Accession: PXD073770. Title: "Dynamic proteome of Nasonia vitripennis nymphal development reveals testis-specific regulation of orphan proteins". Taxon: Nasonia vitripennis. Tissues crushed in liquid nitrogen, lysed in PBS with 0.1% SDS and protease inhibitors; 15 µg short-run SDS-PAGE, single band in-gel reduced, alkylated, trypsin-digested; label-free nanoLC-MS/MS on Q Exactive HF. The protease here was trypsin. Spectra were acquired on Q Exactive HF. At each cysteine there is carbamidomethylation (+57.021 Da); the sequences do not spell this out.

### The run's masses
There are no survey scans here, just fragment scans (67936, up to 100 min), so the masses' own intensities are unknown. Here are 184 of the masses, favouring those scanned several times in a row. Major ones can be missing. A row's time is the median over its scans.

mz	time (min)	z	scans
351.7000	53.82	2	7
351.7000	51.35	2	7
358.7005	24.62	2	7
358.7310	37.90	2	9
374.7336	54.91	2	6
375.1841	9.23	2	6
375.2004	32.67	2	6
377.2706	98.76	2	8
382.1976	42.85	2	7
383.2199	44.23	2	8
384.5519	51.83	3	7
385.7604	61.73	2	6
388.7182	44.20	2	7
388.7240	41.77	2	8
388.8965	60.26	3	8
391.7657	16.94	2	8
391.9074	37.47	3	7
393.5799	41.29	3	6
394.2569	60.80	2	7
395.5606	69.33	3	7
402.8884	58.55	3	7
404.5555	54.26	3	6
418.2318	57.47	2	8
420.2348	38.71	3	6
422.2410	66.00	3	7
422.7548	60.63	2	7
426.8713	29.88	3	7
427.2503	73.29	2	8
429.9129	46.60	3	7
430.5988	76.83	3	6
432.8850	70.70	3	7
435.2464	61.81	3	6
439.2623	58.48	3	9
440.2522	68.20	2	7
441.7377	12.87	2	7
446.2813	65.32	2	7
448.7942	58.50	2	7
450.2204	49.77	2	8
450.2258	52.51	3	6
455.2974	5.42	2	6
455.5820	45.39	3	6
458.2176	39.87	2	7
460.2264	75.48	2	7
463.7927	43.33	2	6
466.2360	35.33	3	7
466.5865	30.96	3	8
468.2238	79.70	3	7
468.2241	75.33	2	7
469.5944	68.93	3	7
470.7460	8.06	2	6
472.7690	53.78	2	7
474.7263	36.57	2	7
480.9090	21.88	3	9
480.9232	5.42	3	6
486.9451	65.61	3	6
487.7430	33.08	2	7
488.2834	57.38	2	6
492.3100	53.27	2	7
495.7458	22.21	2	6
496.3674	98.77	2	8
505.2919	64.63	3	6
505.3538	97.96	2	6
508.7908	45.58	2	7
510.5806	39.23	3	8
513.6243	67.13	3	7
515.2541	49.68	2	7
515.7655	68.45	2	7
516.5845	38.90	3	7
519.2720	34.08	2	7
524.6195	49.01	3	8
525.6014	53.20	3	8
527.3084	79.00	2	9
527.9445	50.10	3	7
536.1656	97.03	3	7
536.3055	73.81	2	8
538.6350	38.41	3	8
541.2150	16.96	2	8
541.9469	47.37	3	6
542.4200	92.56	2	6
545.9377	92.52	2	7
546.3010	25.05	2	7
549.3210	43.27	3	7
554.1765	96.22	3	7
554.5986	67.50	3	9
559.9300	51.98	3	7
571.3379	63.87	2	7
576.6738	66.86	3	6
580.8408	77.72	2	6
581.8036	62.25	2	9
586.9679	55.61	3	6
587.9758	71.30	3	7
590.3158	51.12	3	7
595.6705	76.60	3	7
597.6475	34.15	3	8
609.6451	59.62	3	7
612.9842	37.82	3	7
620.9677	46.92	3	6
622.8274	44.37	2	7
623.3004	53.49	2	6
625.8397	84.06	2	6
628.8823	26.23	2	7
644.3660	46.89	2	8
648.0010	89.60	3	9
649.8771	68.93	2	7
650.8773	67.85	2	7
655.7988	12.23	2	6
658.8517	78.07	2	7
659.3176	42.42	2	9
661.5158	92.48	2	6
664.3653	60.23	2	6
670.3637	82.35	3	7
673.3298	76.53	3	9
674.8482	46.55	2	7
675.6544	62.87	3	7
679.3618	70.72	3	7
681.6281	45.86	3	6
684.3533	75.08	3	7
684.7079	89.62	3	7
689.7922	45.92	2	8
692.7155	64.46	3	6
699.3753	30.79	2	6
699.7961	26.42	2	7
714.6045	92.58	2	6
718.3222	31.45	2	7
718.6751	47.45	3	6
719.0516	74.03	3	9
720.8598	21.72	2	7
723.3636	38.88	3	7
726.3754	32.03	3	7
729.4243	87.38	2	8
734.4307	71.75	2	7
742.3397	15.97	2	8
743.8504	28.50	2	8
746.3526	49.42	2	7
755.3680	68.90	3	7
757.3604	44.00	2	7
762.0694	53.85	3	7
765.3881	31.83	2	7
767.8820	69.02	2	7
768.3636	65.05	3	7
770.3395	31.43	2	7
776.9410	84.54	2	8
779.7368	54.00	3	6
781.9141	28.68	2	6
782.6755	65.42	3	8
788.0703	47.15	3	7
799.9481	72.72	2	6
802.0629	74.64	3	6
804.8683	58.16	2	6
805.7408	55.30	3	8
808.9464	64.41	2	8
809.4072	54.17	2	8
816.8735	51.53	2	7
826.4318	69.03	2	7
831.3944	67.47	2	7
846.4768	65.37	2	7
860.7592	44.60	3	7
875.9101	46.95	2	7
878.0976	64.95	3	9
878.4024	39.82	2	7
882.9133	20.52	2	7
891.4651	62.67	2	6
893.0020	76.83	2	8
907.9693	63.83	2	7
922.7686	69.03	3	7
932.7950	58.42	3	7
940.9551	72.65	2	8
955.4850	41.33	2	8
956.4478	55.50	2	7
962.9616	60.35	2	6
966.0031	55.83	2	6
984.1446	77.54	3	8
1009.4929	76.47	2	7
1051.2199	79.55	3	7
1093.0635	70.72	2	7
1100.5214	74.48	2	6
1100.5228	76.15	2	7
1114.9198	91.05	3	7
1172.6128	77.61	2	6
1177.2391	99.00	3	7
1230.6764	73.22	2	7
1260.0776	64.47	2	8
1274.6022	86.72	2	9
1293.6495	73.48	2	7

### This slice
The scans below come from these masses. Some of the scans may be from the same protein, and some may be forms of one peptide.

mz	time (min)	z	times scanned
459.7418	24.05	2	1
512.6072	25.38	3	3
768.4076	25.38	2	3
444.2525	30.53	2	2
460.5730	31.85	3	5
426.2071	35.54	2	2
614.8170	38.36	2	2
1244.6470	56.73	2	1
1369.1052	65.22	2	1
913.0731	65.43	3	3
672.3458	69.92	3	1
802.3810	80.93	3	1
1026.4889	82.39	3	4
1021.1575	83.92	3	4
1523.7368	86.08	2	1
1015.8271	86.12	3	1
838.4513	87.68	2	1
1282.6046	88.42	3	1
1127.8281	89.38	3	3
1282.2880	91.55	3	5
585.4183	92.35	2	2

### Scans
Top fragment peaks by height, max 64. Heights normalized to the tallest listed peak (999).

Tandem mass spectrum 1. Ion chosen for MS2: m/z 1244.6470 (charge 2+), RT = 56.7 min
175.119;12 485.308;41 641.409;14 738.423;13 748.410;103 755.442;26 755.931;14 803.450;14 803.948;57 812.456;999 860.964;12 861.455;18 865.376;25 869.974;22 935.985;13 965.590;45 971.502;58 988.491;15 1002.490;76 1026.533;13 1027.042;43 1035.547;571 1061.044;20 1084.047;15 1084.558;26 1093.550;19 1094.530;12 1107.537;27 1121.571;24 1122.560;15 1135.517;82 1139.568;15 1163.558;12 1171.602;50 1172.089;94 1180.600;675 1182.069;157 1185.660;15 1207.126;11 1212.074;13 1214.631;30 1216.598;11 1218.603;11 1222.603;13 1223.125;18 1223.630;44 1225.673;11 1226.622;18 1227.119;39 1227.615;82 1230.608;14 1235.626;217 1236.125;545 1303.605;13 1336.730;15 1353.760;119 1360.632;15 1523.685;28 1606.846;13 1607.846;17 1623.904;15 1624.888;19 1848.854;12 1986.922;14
Best hit: VFGDSLMDNRPAGYPLNRPIQK (confidence 99%)
Ions assigned:
485.308 → y4
641.409 → y5
738.423 → y6-NH3
803.948 → y14-NH3++
812.456 → y14++
860.964 → y15-H2O++
861.455 → y15-NH3++
865.376 → b8
869.974 → y15++
965.590 → y8
1002.490 → b18++
1026.533 → y18-H2O++
1027.042 → y18-NH3++
1035.547 → y18++
1084.047 → y19-H2O++
1084.558 → y19-NH3++
1121.571 → y20++
1135.517 → b10
1235.626 → precursor-H2O++
1236.125 → precursor-NH3++
1303.605 → b12
1336.730 → y12-NH3
1353.760 → y12
1360.632 → b13
1523.685 → b14
1623.904 → y14

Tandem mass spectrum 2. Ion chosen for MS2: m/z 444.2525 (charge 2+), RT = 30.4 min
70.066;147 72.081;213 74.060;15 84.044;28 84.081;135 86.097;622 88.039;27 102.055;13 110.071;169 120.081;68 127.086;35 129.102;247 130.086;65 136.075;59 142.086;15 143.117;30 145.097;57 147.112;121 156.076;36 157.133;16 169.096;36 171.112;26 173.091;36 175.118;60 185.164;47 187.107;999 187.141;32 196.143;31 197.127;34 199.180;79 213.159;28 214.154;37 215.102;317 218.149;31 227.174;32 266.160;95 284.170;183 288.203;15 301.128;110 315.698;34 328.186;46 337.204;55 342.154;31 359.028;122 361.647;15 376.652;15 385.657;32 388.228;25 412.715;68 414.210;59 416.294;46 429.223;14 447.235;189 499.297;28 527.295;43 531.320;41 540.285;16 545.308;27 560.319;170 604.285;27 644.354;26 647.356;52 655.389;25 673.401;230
Best hit: DVLIYHK (confidence 99%)
Ions assigned:
72.081 → immonium V
84.081 → immonium K-NH3
86.097 → immonium L/I
88.039 → a1
110.071 → immonium H
129.102 → y1-H2O
130.086 → y1-NH3
136.075 → immonium Y
147.112 → y1
185.164 → int. VL-CO
187.107 → a2
199.180 → int. LI-CO
213.159 → int. VL
215.102 → b2
227.174 → int. LI
266.160 → y2-H2O
284.170 → y2
301.128 → int. YH
328.186 → b3
337.204 → y5++
414.210 → int. IYH
429.223 → y3-H2O
447.235 → y3
527.295 → int. LIYH
560.319 → y4
673.401 → y5

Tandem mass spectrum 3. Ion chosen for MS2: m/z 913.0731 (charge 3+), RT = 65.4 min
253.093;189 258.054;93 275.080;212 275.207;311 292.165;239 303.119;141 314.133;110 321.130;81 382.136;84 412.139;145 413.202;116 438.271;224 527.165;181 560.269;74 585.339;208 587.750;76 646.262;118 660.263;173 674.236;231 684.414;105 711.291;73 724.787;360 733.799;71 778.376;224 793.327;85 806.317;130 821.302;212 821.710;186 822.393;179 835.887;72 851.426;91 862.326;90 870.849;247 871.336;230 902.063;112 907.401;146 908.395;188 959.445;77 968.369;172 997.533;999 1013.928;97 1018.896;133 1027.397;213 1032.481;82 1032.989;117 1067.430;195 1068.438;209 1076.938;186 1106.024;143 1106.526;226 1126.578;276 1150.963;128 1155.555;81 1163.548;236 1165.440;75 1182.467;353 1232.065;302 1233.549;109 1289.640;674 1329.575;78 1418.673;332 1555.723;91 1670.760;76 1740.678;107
Best hit: NCHDFFFVDHEYEPSEVFYKK (confidence 99%)
Ions assigned:
253.093 → int. HD
258.054 → b2-NH3
275.080 → b2
275.207 → y2
292.165 → int. YK
314.133 → int. EPS
382.136 → int. DHE
412.139 → b3
413.202 → int. PSEV
438.271 → y3
527.165 → b4
560.269 → int. PSEVF
585.339 → y4
660.263 → b10++
674.236 → b5
684.414 → y5
724.787 → b11++
778.376 → y12++
806.317 → b12++
821.302 → b6
821.710 → y19+++
835.887 → y13++
862.326 → b13-NH3++
870.849 → b13++
907.401 → precursor-NH3+++
968.369 → b7
997.533 → y8
1018.896 → b16-NH3++
1027.397 → b16++
1032.481 → y16++
1032.989 → y16++ M+1
1067.430 → b8
1068.438 → b8 M+1
1076.938 → b17++
1106.024 → y17++
1106.526 → y17++ M+1
1126.578 → y9
1163.548 → y18++
1165.440 → b9-NH3
1182.467 → b9
1232.065 → y19++
1289.640 → y10
1418.673 → y11
1670.760 → y13
1740.678 → b13

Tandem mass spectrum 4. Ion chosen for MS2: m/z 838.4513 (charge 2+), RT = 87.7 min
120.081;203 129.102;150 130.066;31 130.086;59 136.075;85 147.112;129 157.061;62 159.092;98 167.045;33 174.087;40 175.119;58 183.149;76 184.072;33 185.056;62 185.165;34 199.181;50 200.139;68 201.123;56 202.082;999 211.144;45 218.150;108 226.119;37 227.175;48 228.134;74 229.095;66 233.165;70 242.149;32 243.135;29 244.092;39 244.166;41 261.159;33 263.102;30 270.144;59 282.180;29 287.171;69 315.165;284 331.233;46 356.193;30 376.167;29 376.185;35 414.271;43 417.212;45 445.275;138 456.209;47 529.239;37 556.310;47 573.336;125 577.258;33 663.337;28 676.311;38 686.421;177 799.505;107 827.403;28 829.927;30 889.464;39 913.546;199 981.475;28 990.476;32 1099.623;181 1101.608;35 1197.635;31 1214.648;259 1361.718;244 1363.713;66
Best hit: SNIFDWNLLQNLAK (confidence 90%)
Ions assigned:
120.081 → immonium F
129.102 → y1-H2O
130.086 → y1-NH3
147.112 → y1
159.092 → immonium W
174.087 → a2
184.072 → b2-H2O
185.056 → b2-NH3
199.181 → int. LL-CO
200.139 → y2-H2O
201.123 → y2-NH3
202.082 → b2
218.150 → y2
227.175 → int. LL
228.134 → int. NI
233.165 → int. IF-CO
242.149 → int. LQ
261.159 → int. IF
263.102 → int. FD
287.171 → a3
315.165 → b3
331.233 → y3
356.193 → int. LQN
376.185 → int. IFD
445.275 → y4
529.239 → int. DWNL
556.310 → y5-NH3
573.336 → y5
577.258 → b5
686.421 → y6
799.505 → y7
829.927 → precursor-NH3++
913.546 → y8
1099.623 → y9
1197.635 → y10-NH3
1214.648 → y10
1361.718 → y11

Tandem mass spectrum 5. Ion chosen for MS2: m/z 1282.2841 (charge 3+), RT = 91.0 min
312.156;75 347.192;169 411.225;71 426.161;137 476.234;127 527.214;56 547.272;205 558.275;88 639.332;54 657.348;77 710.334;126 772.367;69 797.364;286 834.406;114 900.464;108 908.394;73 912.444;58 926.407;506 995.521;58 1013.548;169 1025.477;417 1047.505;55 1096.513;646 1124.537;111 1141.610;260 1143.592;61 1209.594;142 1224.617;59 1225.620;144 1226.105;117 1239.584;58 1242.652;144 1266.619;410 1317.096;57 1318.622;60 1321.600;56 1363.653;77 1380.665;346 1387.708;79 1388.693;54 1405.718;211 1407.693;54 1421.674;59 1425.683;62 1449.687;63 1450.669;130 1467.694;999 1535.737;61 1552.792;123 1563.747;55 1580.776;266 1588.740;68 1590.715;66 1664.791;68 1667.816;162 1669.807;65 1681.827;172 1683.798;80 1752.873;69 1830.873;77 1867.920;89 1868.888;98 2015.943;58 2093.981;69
Best hit: IESVEVDKLQTYFDYFDATISNGLAVESYAEAEK (confidence 99%)
Ions assigned:
312.156 → b3-H2O
347.192 → y3
411.225 → b4-H2O
476.234 → y4
527.214 → int. TYFD
547.272 → y5
558.275 → b5
639.332 → b6-H2O
657.348 → b6
710.334 → y6
772.367 → b7
797.364 → y7
834.406 → b14++
900.464 → b8
908.394 → y8-H2O
926.407 → y8
1013.548 → b9
1025.477 → y9
1096.513 → y10
1141.610 → b10
1209.594 → y11
1225.620 → b11-NH3
1242.652 → b11
1266.619 → y12
1318.622 → b23++
1380.665 → y13
1387.708 → b12-H2O
1388.693 → b12-NH3
1405.718 → b12
1449.687 → y14-H2O
1450.669 → y14-NH3
1467.694 → y14
1552.792 → b13
1563.747 → y15-NH3
1580.776 → y15
1664.791 → y16-NH3
1667.816 → b14
1681.827 → y16
1752.873 → y17
1830.873 → b15

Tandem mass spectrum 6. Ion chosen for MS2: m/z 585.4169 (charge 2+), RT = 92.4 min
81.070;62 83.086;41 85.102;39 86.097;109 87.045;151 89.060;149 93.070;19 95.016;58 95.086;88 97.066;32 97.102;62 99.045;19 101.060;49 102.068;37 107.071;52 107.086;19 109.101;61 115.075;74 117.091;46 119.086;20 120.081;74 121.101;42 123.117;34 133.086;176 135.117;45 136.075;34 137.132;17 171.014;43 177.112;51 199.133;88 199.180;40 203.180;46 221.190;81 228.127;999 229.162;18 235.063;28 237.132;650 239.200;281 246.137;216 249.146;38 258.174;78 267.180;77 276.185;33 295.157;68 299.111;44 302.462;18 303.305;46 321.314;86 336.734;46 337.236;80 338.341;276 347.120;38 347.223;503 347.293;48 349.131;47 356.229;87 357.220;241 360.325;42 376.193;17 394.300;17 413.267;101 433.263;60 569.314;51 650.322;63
Best hit: no confident match

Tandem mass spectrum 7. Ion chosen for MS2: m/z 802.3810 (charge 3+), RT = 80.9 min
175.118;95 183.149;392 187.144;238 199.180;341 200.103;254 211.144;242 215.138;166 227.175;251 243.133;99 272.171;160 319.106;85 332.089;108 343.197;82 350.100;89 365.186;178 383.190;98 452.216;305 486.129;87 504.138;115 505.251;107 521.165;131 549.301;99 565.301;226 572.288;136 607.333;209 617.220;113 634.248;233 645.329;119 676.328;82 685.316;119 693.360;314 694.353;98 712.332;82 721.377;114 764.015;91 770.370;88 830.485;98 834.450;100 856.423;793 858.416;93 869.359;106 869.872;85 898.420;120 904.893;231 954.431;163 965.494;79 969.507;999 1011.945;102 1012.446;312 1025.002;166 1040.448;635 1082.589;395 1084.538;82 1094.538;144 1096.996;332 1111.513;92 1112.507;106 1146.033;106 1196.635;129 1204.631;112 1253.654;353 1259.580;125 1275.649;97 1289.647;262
Best hit: no reliable match

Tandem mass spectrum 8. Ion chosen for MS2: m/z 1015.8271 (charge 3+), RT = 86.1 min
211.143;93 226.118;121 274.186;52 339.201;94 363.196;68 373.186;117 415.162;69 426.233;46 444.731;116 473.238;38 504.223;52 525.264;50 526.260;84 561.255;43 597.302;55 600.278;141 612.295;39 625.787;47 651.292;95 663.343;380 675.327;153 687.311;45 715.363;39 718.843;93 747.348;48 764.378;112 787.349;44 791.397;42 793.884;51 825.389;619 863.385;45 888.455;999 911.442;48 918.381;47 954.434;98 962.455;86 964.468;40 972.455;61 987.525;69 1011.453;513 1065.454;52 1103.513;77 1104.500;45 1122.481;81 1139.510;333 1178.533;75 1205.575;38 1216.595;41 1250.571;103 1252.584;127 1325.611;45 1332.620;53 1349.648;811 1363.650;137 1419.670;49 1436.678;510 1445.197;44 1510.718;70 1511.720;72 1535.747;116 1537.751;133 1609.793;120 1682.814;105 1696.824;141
Best hit: GKPEGMPFQMFIFVSPIQGEPMAYTSR (confidence 99%)
Ions assigned:
211.143 → int. PI
226.118 → b5-H2O++
339.201 → int. PIQ
363.196 → y3
373.186 → int. PFQ
415.162 → int. PEGM
426.233 → int. SPIQ
504.223 → int. MPFQ
525.264 → int. PIQGE
526.260 → y4
561.255 → y10-H2O++
597.302 → y5
600.278 → b6
625.787 → b11++
651.292 → int. PFQMF
675.327 → y12++
718.843 → y13++
747.348 → b13-NH3++
764.378 → int. PFQMFI
825.389 → y7
954.434 → y8
972.455 → b9
1011.453 → y9
1122.481 → y10-NH3
1139.510 → y10
1250.571 → b11
1252.584 → y11
1332.620 → y12-NH3
1349.648 → y12
1363.650 → b12
1436.678 → y13
1510.718 → b13
1511.720 → b13 M+1
1535.747 → y14
1609.793 → b14
1682.814 → y15
1696.824 → b15

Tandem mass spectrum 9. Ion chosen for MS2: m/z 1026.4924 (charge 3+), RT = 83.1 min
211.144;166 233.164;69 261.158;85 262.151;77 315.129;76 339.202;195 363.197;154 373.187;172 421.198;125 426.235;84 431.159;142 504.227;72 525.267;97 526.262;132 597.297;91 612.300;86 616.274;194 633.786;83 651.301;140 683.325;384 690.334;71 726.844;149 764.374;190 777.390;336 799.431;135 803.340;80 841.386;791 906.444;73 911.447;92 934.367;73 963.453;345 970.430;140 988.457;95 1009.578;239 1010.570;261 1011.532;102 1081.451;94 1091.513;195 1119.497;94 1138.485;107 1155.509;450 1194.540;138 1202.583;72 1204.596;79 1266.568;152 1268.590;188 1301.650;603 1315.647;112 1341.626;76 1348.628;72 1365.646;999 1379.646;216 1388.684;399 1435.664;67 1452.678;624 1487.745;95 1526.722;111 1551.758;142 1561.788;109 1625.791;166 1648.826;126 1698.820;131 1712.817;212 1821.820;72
Relative to scan 8, this peptide measures about 32.00 Da heavier. The peaks in common include that scan's y3, y4 and y5.
Best hit: GKPEGM(ox)PFQMFIFVSPIQGEPM(ox)AYTSR (confidence 98%)
Ions assigned:
211.144 → int. PI
233.164 → int. FI-CO
261.158 → int. FI
262.151 → y2
315.129 → int. QGE
339.202 → int. PIQ
363.197 → y3
373.187 → int. PFQ
421.198 → y7++
426.235 → int. SPIQ
431.159 → int. PEGM(ox)
504.227 → int. PFQM
525.267 → int. PIQGE
526.262 → y4
597.297 → y5
616.274 → b6
633.786 → b11++
683.325 → y12++
690.334 → b12++
726.844 → y13++
764.374 → int. PFQMFI
777.390 → y7-CH4SO
841.386 → y7
906.444 → y16++
963.453 → y9-CH4SO
970.430 → y8
988.457 → b9
1091.513 → y10-CH4SO
1119.497 → b10
1138.485 → y10-NH3
1155.509 → y10
1204.596 → y11-CH4SO
1266.568 → b11
1268.590 → y11
1301.650 → y12-CH4SO
1315.647 → b12-CH4SO
1348.628 → y12-NH3
1365.646 → y12
1379.646 → b12
1388.684 → y13-CH4SO
1435.664 → y13-NH3
1452.678 → y13
1487.745 → y14-CH4SO
1526.722 → b13
1551.758 → y14
1561.788 → b14-CH4SO
1625.791 → b14
1648.826 → b15-CH4SO
1698.820 → y15
1712.817 → b15

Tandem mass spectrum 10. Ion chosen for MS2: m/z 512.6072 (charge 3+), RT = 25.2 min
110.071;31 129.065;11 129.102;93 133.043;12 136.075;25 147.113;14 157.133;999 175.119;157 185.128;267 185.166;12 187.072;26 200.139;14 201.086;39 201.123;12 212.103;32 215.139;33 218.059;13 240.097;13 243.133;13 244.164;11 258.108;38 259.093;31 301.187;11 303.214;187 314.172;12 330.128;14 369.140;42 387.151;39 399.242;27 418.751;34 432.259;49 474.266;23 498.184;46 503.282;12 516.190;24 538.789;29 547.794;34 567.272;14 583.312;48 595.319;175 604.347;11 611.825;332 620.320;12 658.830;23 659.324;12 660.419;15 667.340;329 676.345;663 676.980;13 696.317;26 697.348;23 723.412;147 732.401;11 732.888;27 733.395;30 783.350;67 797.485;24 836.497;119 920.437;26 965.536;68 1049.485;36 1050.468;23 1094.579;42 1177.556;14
Best hit: AIEGAEELKYEKR (confidence 99%)
Ions assigned:
129.065 → int. GA
136.075 → immonium Y
157.133 → a2
175.119 → y1
185.128 → b2
187.072 → int. EG
201.086 → int. AE
215.139 → int. IE-CO
240.097 → int. EGA-H2O
243.133 → int. IE
258.108 → int. EGA
259.093 → int. EE
303.214 → y2
314.172 → b3
330.128 → int. AEE
387.151 → int. EGAE
418.751 → y6++
432.259 → y3
474.266 → y7-H2O++
538.789 → y8-H2O++
547.794 → y8++
583.312 → y9++
595.319 → y4
611.825 → y10++
667.340 → y11-H2O++
676.345 → y11++
723.412 → y5
732.888 → y12++
733.395 → y12++ M+1
836.497 → y6
965.536 → y7
1094.579 → y8

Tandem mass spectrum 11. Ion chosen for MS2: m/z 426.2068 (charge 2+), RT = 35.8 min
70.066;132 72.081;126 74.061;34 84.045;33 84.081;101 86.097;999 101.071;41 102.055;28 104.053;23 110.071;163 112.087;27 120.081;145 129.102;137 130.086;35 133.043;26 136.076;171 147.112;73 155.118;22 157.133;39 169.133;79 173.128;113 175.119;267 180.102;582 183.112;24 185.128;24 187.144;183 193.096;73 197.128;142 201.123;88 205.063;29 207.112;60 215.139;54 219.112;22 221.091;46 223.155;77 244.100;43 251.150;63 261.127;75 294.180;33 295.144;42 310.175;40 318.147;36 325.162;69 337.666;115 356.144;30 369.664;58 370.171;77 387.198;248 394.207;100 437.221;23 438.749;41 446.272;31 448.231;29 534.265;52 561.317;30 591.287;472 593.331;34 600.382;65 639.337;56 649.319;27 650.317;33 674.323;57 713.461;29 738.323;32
Best hit: LM(ox)GFPDR (confidence 99%)
Ions assigned:
70.066 → immonium P
86.097 → immonium L/I
104.053 → immonium M
112.087 → immonium R-NH3
120.081 → immonium F
175.119 → y1
197.128 → b2-CH4SO
205.063 → int. M(ox)G
261.127 → b2
318.147 → b3
337.666 → y6-CH4SO++
369.664 → y6++
370.171 → y3-NH3
387.198 → y3
394.207 → precursor-CH4SO++
534.265 → y4
591.287 → y5
674.323 → y6-CH4SO
738.323 → y6

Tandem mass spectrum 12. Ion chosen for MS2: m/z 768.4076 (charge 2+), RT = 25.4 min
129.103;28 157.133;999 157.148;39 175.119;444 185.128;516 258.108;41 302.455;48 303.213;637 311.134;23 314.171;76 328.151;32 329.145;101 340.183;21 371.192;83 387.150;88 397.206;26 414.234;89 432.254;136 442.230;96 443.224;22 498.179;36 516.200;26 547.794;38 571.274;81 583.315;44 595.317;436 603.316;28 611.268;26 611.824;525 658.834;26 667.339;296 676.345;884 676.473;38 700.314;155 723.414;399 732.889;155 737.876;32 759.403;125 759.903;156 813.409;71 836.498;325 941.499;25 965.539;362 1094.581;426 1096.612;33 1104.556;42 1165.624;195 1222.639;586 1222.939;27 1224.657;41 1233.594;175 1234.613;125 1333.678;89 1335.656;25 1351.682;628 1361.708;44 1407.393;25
Same neutral mass as scan 10, at another charge and at about the same time. Shared peaks include scan 10's y6, y7, y8, y8++, y9++, y10++, y11++ and y12++.
Best hit: AIEGAEELKYEKR (confidence 99%)
Ions assigned:
157.133 → a2
175.119 → y1
185.128 → b2
258.108 → int. EGA
303.213 → y2
314.171 → b3
371.192 → b4
387.150 → int. EGAE
414.234 → a5
432.254 → y3
442.230 → b5
547.794 → y8++
571.274 → b6
583.315 → y9++
595.317 → y4
603.316 → y10-NH3++
611.824 → y10++
667.339 → y11-H2O++
676.345 → y11++
700.314 → b7
723.414 → y5
732.889 → y12++
759.403 → precursor-H2O++
759.903 → precursor-H2O++ M+1
836.498 → y6
941.499 → b9
965.539 → y7
1094.581 → y8
1104.556 → b10
1165.624 → y9
1222.639 → y10
1233.594 → b11
1333.678 → y11-H2O
1351.682 → y11

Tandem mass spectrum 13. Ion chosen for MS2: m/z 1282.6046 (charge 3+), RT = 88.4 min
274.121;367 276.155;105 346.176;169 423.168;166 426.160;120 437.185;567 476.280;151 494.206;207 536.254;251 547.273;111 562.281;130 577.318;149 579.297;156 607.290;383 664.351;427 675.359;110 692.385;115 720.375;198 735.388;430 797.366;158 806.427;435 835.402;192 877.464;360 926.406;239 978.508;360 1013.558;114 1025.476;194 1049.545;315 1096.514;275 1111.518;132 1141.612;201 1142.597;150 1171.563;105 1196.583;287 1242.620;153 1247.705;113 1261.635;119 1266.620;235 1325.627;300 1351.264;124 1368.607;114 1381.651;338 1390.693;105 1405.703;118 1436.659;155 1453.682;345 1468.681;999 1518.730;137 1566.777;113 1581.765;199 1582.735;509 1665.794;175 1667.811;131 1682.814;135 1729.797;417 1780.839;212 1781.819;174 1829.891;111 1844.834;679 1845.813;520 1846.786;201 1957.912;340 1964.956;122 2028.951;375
Compared with scan 5, this peptide measures about 0.96 Da heavier. Shared peaks include scan 5's b12, b14, y5, y7, y8, y9, y10 and y12. Moved by the same mass: scan 5's y13 to 1381.651, y14 to 1468.681, y15 to 1581.765, y16 to 1682.814.
Best hit: IESVEVDKLQTYFDYFDATISN(deam)GLAVESYAEAEK (confidence 90%)
Ions assigned:
276.155 → y2
547.273 → y5
797.366 → y7
926.406 → y8
1013.558 → b9
1025.476 → y9
1096.514 → y10
1141.612 → b10
1266.620 → y12
1381.651 → y13
1405.703 → b12
1468.681 → y14
1581.765 → y15
1665.794 → y16-NH3
1667.811 → b14
1682.814 → y16

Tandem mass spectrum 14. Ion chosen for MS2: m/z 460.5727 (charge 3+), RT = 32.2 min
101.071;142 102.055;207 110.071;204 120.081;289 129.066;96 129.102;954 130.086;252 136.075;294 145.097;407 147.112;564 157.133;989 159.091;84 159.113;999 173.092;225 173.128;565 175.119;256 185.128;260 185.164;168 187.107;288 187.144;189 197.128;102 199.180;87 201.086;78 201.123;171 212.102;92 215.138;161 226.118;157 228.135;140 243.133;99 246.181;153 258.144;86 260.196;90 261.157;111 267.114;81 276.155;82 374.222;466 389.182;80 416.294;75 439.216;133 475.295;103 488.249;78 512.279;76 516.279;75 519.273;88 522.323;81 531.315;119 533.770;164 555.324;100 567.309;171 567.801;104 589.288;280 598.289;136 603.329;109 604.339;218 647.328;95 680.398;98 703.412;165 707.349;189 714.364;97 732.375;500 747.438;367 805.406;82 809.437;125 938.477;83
Relative to scan 10, this peptide measures about 156.10 Da lighter. Shared peaks include that scan's b2. Moved by the same mass: that scan's y2 to 147.112 (y1 here), y3 to 276.155 (y2 here), y4 to 439.216 (y3 here), y5 to 567.309 (y4 here), y6 to 680.398 (y5 here).
Best hit: AIEGAEELKYEK (confidence 99%)
Ions assigned:
102.055 → immonium E
129.102 → y1-H2O
130.086 → y1-NH3
136.075 → immonium Y
147.112 → y1
157.133 → a2
185.128 → b2
258.144 → y2-H2O
276.155 → y2
439.216 → y3
533.770 → y9++
567.309 → y4
589.288 → y10-H2O++
598.289 → y10++
680.398 → y5
809.437 → y6
938.477 → y7

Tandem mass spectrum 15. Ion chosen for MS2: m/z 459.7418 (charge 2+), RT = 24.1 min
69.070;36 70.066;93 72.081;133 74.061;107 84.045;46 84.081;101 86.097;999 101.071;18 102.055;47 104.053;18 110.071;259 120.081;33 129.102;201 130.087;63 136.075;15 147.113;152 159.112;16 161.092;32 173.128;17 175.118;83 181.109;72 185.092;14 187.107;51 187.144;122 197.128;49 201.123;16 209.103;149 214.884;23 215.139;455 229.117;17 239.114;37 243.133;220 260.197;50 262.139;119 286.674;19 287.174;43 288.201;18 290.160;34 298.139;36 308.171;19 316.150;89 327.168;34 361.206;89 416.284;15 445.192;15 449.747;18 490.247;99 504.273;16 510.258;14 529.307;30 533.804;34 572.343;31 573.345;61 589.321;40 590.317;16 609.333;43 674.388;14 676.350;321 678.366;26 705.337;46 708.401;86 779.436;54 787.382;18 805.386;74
Best hit: IESVEVDK (confidence 99%)
Ions assigned:
72.081 → immonium V
84.045 → immonium E-H2O
84.081 → immonium K-NH3
86.097 → immonium L/I
102.055 → immonium E
129.102 → y1-H2O
130.087 → y1-NH3
147.113 → y1
159.112 → int. SV-CO
187.107 → int. SV
201.123 → int. VE-CO
215.139 → a2
229.117 → int. VE
243.133 → b2
262.139 → y2
298.139 → int. ESV-H2O
316.150 → int. ESV
361.206 → y3
445.192 → int. ESVE
490.247 → y4
589.321 → y5
676.350 → y6
787.382 → y7-H2O
805.386 → y7

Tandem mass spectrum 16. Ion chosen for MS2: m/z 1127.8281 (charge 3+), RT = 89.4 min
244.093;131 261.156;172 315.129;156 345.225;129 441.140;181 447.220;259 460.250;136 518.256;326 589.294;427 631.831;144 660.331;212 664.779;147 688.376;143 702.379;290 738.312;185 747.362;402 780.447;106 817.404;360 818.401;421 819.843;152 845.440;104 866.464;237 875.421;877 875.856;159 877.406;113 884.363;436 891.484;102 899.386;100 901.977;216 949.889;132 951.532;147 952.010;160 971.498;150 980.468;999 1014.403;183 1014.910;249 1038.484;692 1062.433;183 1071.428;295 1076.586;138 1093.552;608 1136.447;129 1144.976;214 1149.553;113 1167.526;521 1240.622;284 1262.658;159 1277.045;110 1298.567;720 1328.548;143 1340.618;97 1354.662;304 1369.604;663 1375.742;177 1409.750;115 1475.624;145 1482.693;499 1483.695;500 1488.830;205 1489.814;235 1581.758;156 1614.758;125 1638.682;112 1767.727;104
Best hit: EIDFQEHYHEFYEMENFIYDLAAGENK (confidence 99%)
Ions assigned:
244.093 → int. EN
261.156 → y2
447.220 → y4
518.256 → y5
589.294 → y6
664.779 → b10++
702.379 → y7
738.312 → b11++
817.404 → y8
819.843 → b12++
875.856 → b13-NH3++
884.363 → b13++
899.386 → b7
949.889 → b14++
980.468 → y9
1014.403 → b15++
1014.910 → b15++ M+1
1071.428 → b16++
1093.552 → y10
1136.447 → b17-NH3++
1144.976 → b17++
1240.622 → y11
1328.548 → b10
1354.662 → y12
1475.624 → b11
1483.695 → y13
1614.758 → y14
1638.682 → b12
1767.727 → b13

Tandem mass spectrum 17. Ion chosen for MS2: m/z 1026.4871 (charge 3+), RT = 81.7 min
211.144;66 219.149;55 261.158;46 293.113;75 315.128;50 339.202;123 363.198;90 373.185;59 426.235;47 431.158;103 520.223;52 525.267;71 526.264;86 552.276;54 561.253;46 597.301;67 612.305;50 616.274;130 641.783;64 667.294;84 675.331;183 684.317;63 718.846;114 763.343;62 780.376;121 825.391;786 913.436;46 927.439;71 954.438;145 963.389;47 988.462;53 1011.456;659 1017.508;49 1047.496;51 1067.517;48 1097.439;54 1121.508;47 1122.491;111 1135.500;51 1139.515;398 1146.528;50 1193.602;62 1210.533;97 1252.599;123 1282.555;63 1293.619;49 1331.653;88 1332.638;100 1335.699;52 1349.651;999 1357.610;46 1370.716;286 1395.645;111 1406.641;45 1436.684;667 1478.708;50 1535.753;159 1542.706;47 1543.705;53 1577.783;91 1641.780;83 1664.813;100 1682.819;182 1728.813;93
Same precursor as scan 9. A modification may sit on another residue here, which would move the fragments between the two sites. The peaks in common include that scan's b6, b9, y3, y4 and y5.
Best hit: GKPEGM(ox)PFQM(ox)FIFVSPIQGEPMAYTSR (confidence 99%)
Ions assigned:
211.144 → int. PI
261.158 → int. FI
315.128 → int. QGE
339.202 → int. PIQ
363.198 → y3
373.185 → int. PFQ
426.235 → int. SPIQ
431.158 → int. PEGM(ox)
520.223 → int. M(ox)PFQ
525.267 → int. PIQGE
526.264 → y4
552.276 → b6-CH4SO
561.253 → y10-H2O++
597.301 → y5
616.274 → b6
641.783 → b11++
667.294 → int. PFQM(ox)F
675.331 → y12++
718.846 → y13++
763.343 → b13-NH3++
780.376 → int. PFQM(ox)FI
825.391 → y7
913.436 → b16++
954.438 → y8
988.462 → b9
1011.456 → y9
1121.508 → y10-H2O
1122.491 → y10-NH3
1135.500 → b10
1139.515 → y10
1252.599 → y11
1282.555 → b11
1331.653 → y12-H2O
1349.651 → y12
1395.645 → b12
1436.684 → y13
1478.708 → b13-CH4SO
1535.753 → y14
1542.706 → b13
1543.705 → b13 M+1
1577.783 → b14-CH4SO
1641.780 → b14
1664.813 → y15-H2O
1682.819 → y15
1728.813 → b15

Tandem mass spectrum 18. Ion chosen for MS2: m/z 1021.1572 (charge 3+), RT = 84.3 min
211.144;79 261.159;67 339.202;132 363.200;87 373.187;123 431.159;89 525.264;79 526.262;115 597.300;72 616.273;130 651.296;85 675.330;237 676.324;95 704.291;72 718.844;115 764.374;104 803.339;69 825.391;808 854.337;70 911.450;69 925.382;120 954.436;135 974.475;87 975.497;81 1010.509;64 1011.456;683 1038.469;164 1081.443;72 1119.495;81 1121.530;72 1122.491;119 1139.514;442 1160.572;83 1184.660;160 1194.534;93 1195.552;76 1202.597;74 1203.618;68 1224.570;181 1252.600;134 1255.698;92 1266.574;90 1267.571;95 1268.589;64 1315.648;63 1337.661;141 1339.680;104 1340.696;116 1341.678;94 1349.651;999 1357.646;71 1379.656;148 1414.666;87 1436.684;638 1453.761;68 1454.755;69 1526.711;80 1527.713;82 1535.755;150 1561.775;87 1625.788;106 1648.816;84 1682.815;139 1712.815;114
Compared with scan 17, the neutral mass is about 15.99 Da lighter. Recurring here: scan 17's y10, y11, y12, y12++, y13, y13++, y14 and y15. Moved by the same mass: that scan's b10 to 1119.495, b11 to 1266.574, b12 to 1379.656, b13 to 1526.711, b14 to 1625.788.
Best hit: GKPEGM(ox)PFQMFIFVSPIQGEPMAYTSR (confidence 95%)
Ions assigned:
211.144 → int. PI
261.159 → int. FI
339.202 → int. PIQ
363.200 → y3
373.187 → int. PFQ
431.159 → int. PEGM(ox)
525.264 → int. PIQGE
526.262 → y4
597.300 → y5
616.273 → b6
651.296 → int. PFQMF
675.330 → y12++
718.844 → y13++
825.391 → y7
954.436 → y8
1011.456 → y9
1119.495 → b10
1122.491 → y10-NH3
1139.514 → y10
1224.570 → b22-NH3++
1252.600 → y11
1266.574 → b11
1267.571 → b11 M+1
1315.648 → b12-CH4SO
1349.651 → y12
1379.656 → b12
1436.684 → y13
1526.711 → b13
1527.713 → b13 M+1
1535.755 → y14
1625.788 → b14
1648.816 → b15-CH4SO
1682.815 → y15
1712.815 → b15

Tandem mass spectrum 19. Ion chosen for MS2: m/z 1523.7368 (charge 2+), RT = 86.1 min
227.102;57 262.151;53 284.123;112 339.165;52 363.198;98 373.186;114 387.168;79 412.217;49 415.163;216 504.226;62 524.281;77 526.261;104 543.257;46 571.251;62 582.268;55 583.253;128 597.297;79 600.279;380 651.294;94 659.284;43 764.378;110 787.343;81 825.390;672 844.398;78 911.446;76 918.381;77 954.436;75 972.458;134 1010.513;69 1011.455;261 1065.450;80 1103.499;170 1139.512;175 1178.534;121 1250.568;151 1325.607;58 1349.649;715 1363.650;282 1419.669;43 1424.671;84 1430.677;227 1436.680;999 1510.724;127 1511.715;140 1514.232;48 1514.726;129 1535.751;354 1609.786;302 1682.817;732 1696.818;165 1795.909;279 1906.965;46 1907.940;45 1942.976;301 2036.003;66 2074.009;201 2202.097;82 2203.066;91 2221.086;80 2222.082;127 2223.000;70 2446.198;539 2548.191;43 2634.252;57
Best hit: GKPEGMPFQMFIFVSPIQGEPMAYTSR with an M+1 precursor (confidence 99%)
Ions assigned:
227.102 → int. PE
262.151 → y2
284.123 → int. PEG
363.198 → y3
373.186 → int. PFQ
412.217 → b4
415.163 → int. PEGM
504.226 → int. MPFQ
526.261 → y4
582.268 → b6-H2O
583.253 → b6-NH3
597.297 → y5
600.279 → b6
651.294 → int. PFQMF
659.284 → int. PEGMPF
764.378 → int. PFQMFI
825.390 → y7
844.398 → b8
954.436 → y8
972.458 → b9
1011.455 → y9
1103.499 → b10
1139.512 → y10
1250.568 → b11
1349.649 → y12
1363.650 → b12
1430.677 → y25++
1436.680 → y13
1510.724 → b13
1511.715 → b13 M+1
1514.232 → precursor-H2O++
1514.726 → precursor-NH3++
1535.751 → y14
1609.786 → b14
1682.817 → y15
1696.818 → b15
1795.909 → y16
1906.965 → b17
1942.976 → y17
2074.009 → y18
2203.066 → b20-H2O
2221.086 → b20
2222.082 → b20 M+1
2446.198 → y21
2634.252 → y23

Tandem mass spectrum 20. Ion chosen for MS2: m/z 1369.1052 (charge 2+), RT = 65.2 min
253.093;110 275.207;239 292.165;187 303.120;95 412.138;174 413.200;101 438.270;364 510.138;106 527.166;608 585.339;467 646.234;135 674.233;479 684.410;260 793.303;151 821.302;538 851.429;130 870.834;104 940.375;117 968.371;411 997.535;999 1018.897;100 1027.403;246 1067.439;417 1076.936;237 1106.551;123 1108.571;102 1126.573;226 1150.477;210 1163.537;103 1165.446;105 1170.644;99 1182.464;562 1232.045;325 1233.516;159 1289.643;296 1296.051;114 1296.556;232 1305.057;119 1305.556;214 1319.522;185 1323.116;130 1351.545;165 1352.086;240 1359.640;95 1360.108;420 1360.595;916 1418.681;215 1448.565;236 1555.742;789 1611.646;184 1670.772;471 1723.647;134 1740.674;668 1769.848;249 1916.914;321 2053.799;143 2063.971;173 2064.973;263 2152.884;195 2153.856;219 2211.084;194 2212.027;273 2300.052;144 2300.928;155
The same neutral mass as scan 3, at another charge and at about the same time. The peaks in common include that scan's y4, y5, y8, y9, y10, y11, y13 and y18++.
Best hit: NCHDFFFVDHEYEPSEVFYKK (confidence 99%)
Ions assigned:
253.093 → int. HD
275.207 → y2
292.165 → int. YK
412.138 → b3
413.200 → int. PSEV
438.270 → y3
510.138 → b4-NH3
527.166 → b4
585.339 → y4
646.234 → a5
674.233 → b5
684.410 → y5
793.303 → a6
821.302 → b6
870.834 → b13++
940.375 → a7
968.371 → b7
997.535 → y8
1018.897 → b16-NH3++
1027.403 → b16++
1067.439 → b8
1076.936 → b17++
1108.571 → y9-H2O
1126.573 → y9
1150.477 → b18++
1163.537 → y18++
1165.446 → b9-NH3
1182.464 → b9
1289.643 → y10
1296.051 → b20++
1296.556 → b20++ M+1
1319.522 → b10
1360.108 → precursor-H2O++
1360.595 → precursor-NH3++
1418.681 → y11
1448.565 → b11
1555.742 → y12
1670.772 → y13
1723.647 → b13-NH3
1740.674 → b13
1769.848 → y14
1916.914 → y15
2053.799 → b16
2063.971 → y16
2064.973 → y16 M+1
2152.884 → b17

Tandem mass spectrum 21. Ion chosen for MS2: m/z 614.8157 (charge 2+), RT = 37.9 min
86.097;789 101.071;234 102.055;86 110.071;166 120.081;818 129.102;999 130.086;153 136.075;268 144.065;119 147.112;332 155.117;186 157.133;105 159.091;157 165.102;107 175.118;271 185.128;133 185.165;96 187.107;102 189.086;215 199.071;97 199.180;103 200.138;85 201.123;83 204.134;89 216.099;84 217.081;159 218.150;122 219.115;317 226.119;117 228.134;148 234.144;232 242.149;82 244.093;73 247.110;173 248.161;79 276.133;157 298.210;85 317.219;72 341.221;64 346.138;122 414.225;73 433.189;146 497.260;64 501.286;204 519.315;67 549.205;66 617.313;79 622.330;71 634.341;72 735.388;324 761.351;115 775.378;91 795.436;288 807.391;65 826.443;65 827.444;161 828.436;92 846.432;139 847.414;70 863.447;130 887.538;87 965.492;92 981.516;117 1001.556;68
Best hit: KSFEMSTTLGK (confidence 75%)
Ions assigned:
86.097 → immonium L/I
102.055 → immonium E
120.081 → immonium F
129.102 → y1-H2O
130.086 → y1-NH3
147.112 → y1
187.107 → y2-NH3
204.134 → y2
317.219 → y3
519.315 → y5

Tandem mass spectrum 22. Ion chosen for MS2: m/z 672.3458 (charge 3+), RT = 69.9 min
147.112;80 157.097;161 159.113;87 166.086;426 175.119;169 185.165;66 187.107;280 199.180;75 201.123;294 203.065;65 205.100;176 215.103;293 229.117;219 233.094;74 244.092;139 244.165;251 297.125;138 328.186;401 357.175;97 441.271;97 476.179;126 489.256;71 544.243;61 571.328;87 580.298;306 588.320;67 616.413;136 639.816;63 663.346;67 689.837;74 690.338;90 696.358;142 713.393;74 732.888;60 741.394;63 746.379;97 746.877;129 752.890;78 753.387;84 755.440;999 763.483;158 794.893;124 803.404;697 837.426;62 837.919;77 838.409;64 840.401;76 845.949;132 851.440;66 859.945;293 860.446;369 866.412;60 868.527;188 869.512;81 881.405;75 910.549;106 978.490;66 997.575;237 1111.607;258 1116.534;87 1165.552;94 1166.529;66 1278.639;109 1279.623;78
Best hit: DVLIYHKQEHDLNIMF (confidence 90%)
Ions assigned:
166.086 → y1
187.107 → a2
215.103 → b2
297.125 → y2
328.186 → b3
441.271 → b4
689.837 → b11++
690.338 → b11++ M+1
713.393 → a6
741.394 → b6
746.379 → b12++
746.877 → b12++ M+1
794.893 → b13-NH3++
803.404 → b13++
851.440 → b14-NH3++
859.945 → b14++
860.446 → b14++ M+1
Apparently also in the isolation window: TMNELPELLQR, charge 2, m/z 672.35; its peaks: y1 175.119, b2 233.094, b4 476.179, y6 755.440, y7 868.527, y9 1111.607

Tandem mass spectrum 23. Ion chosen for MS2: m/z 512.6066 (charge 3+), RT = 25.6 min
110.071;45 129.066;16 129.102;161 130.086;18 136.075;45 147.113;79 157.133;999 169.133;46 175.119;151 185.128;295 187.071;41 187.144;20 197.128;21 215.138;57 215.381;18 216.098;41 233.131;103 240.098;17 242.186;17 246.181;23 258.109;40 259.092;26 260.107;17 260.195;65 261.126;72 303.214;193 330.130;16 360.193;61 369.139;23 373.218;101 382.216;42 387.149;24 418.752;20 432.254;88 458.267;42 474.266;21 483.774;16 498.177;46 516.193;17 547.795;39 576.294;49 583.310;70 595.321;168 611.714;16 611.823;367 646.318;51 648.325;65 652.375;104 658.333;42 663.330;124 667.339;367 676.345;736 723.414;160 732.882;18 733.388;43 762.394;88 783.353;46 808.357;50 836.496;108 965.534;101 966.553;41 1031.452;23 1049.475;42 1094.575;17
Same precursor as scan 10 and at about the same time. Recurring here: that scan's y6++, y7, y8, y8++, y9++, y10++, y11++ and y12++.
Best hit: AIEGAEELKYEKR (confidence 99%)
Ions assigned:
129.066 → int. GA
136.075 → immonium Y
157.133 → a2
175.119 → y1
185.128 → b2
187.071 → int. EG
240.098 → int. EGA-H2O
242.186 → int. LK
258.109 → int. EGA
259.092 → int. EE
303.214 → y2
330.130 → int. AEE
387.149 → int. EGAE
418.752 → y6++
432.254 → y3
474.266 → y7-H2O++
547.795 → y8++
583.310 → y9++
595.321 → y4
611.823 → y10++
667.339 → y11-H2O++
676.345 → y11++
723.414 → y5
732.882 → y12++
836.496 → y6
965.534 → y7
1094.575 → y8

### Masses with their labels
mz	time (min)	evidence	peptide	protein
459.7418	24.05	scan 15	IESVEVDK	Uncharacterized protein (A0A7M6UW47)
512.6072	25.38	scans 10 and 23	AIEGAEELKYEKR	Uncharacterized protein (A0A7M6UW47)
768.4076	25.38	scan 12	AIEGAEELKYEKR	Uncharacterized protein (A0A7M6UW47)
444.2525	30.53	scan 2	DVLIYHK	Uncharacterized protein (A0A7M6UW47)
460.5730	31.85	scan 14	AIEGAEELKYEK	Uncharacterized protein (A0A7M6UW47)
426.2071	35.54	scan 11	LM(ox)GFPDR	Uncharacterized protein (A0A7M6UW47)
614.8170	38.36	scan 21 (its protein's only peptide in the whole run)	KSFEMSTTLGK (uncertain)	Uncharacterized protein (A0A7M7QM73), if the peptide is right (rests on one peptide)
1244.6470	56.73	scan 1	VFGDSLMDNRPAGYPLNRPIQK	Uncharacterized protein (A0A7M6UW47)
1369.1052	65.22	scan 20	NCHDFFFVDHEYEPSEVFYKK	Uncharacterized protein (A0A7M6UW47)
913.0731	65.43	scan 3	NCHDFFFVDHEYEPSEVFYKK	Uncharacterized protein (A0A7M6UW47)
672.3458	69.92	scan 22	DVLIYHKQEHDLNIMF	Uncharacterized protein (A0A7M6UW47)
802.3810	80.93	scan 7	unassigned	-
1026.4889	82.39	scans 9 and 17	GKPEGM(ox)PFQM(ox)FIFVSPIQGEPMAYTSR	Uncharacterized protein (A0A7M6UW47)
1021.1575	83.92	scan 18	GKPEGM(ox)PFQMFIFVSPIQGEPMAYTSR	Uncharacterized protein (A0A7M6UW47)
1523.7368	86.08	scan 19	GKPEGMPFQMFIFVSPIQGEPMAYTSR with an M+1 precursor	Uncharacterized protein (A0A7M6UW47)
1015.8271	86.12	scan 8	GKPEGMPFQMFIFVSPIQGEPMAYTSR	Uncharacterized protein (A0A7M6UW47)
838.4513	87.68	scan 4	SNIFDWNLLQNLAK	Serpin domain-containing protein (A0A7M7H4H3)
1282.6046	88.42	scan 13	IESVEVDKLQTYFDYFDATISN(deam)GLAVESYAEAEK	Uncharacterized protein (A0A7M6UW47)
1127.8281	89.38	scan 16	EIDFQEHYHEFYEMENFIYDLAAGENK	Uncharacterized protein (A0A7M6UW47)
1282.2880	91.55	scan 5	IESVEVDKLQTYFDYFDATISNGLAVESYAEAEK	Uncharacterized protein (A0A7M6UW47)
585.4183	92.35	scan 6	unassigned	-

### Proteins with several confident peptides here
- Scans 1, 2, 3, 5, 8, 9, 10, 11, 12, 13, 14, 15, 16, 17, 18, 19, 20, 22 and 23: 11 peptides of Uncharacterized protein (100118565, A0A7M6UW47). These scans cover residues 451-484, 529-555, 559-579, 583-602, 608-656 and 668-683 of its 683 residues.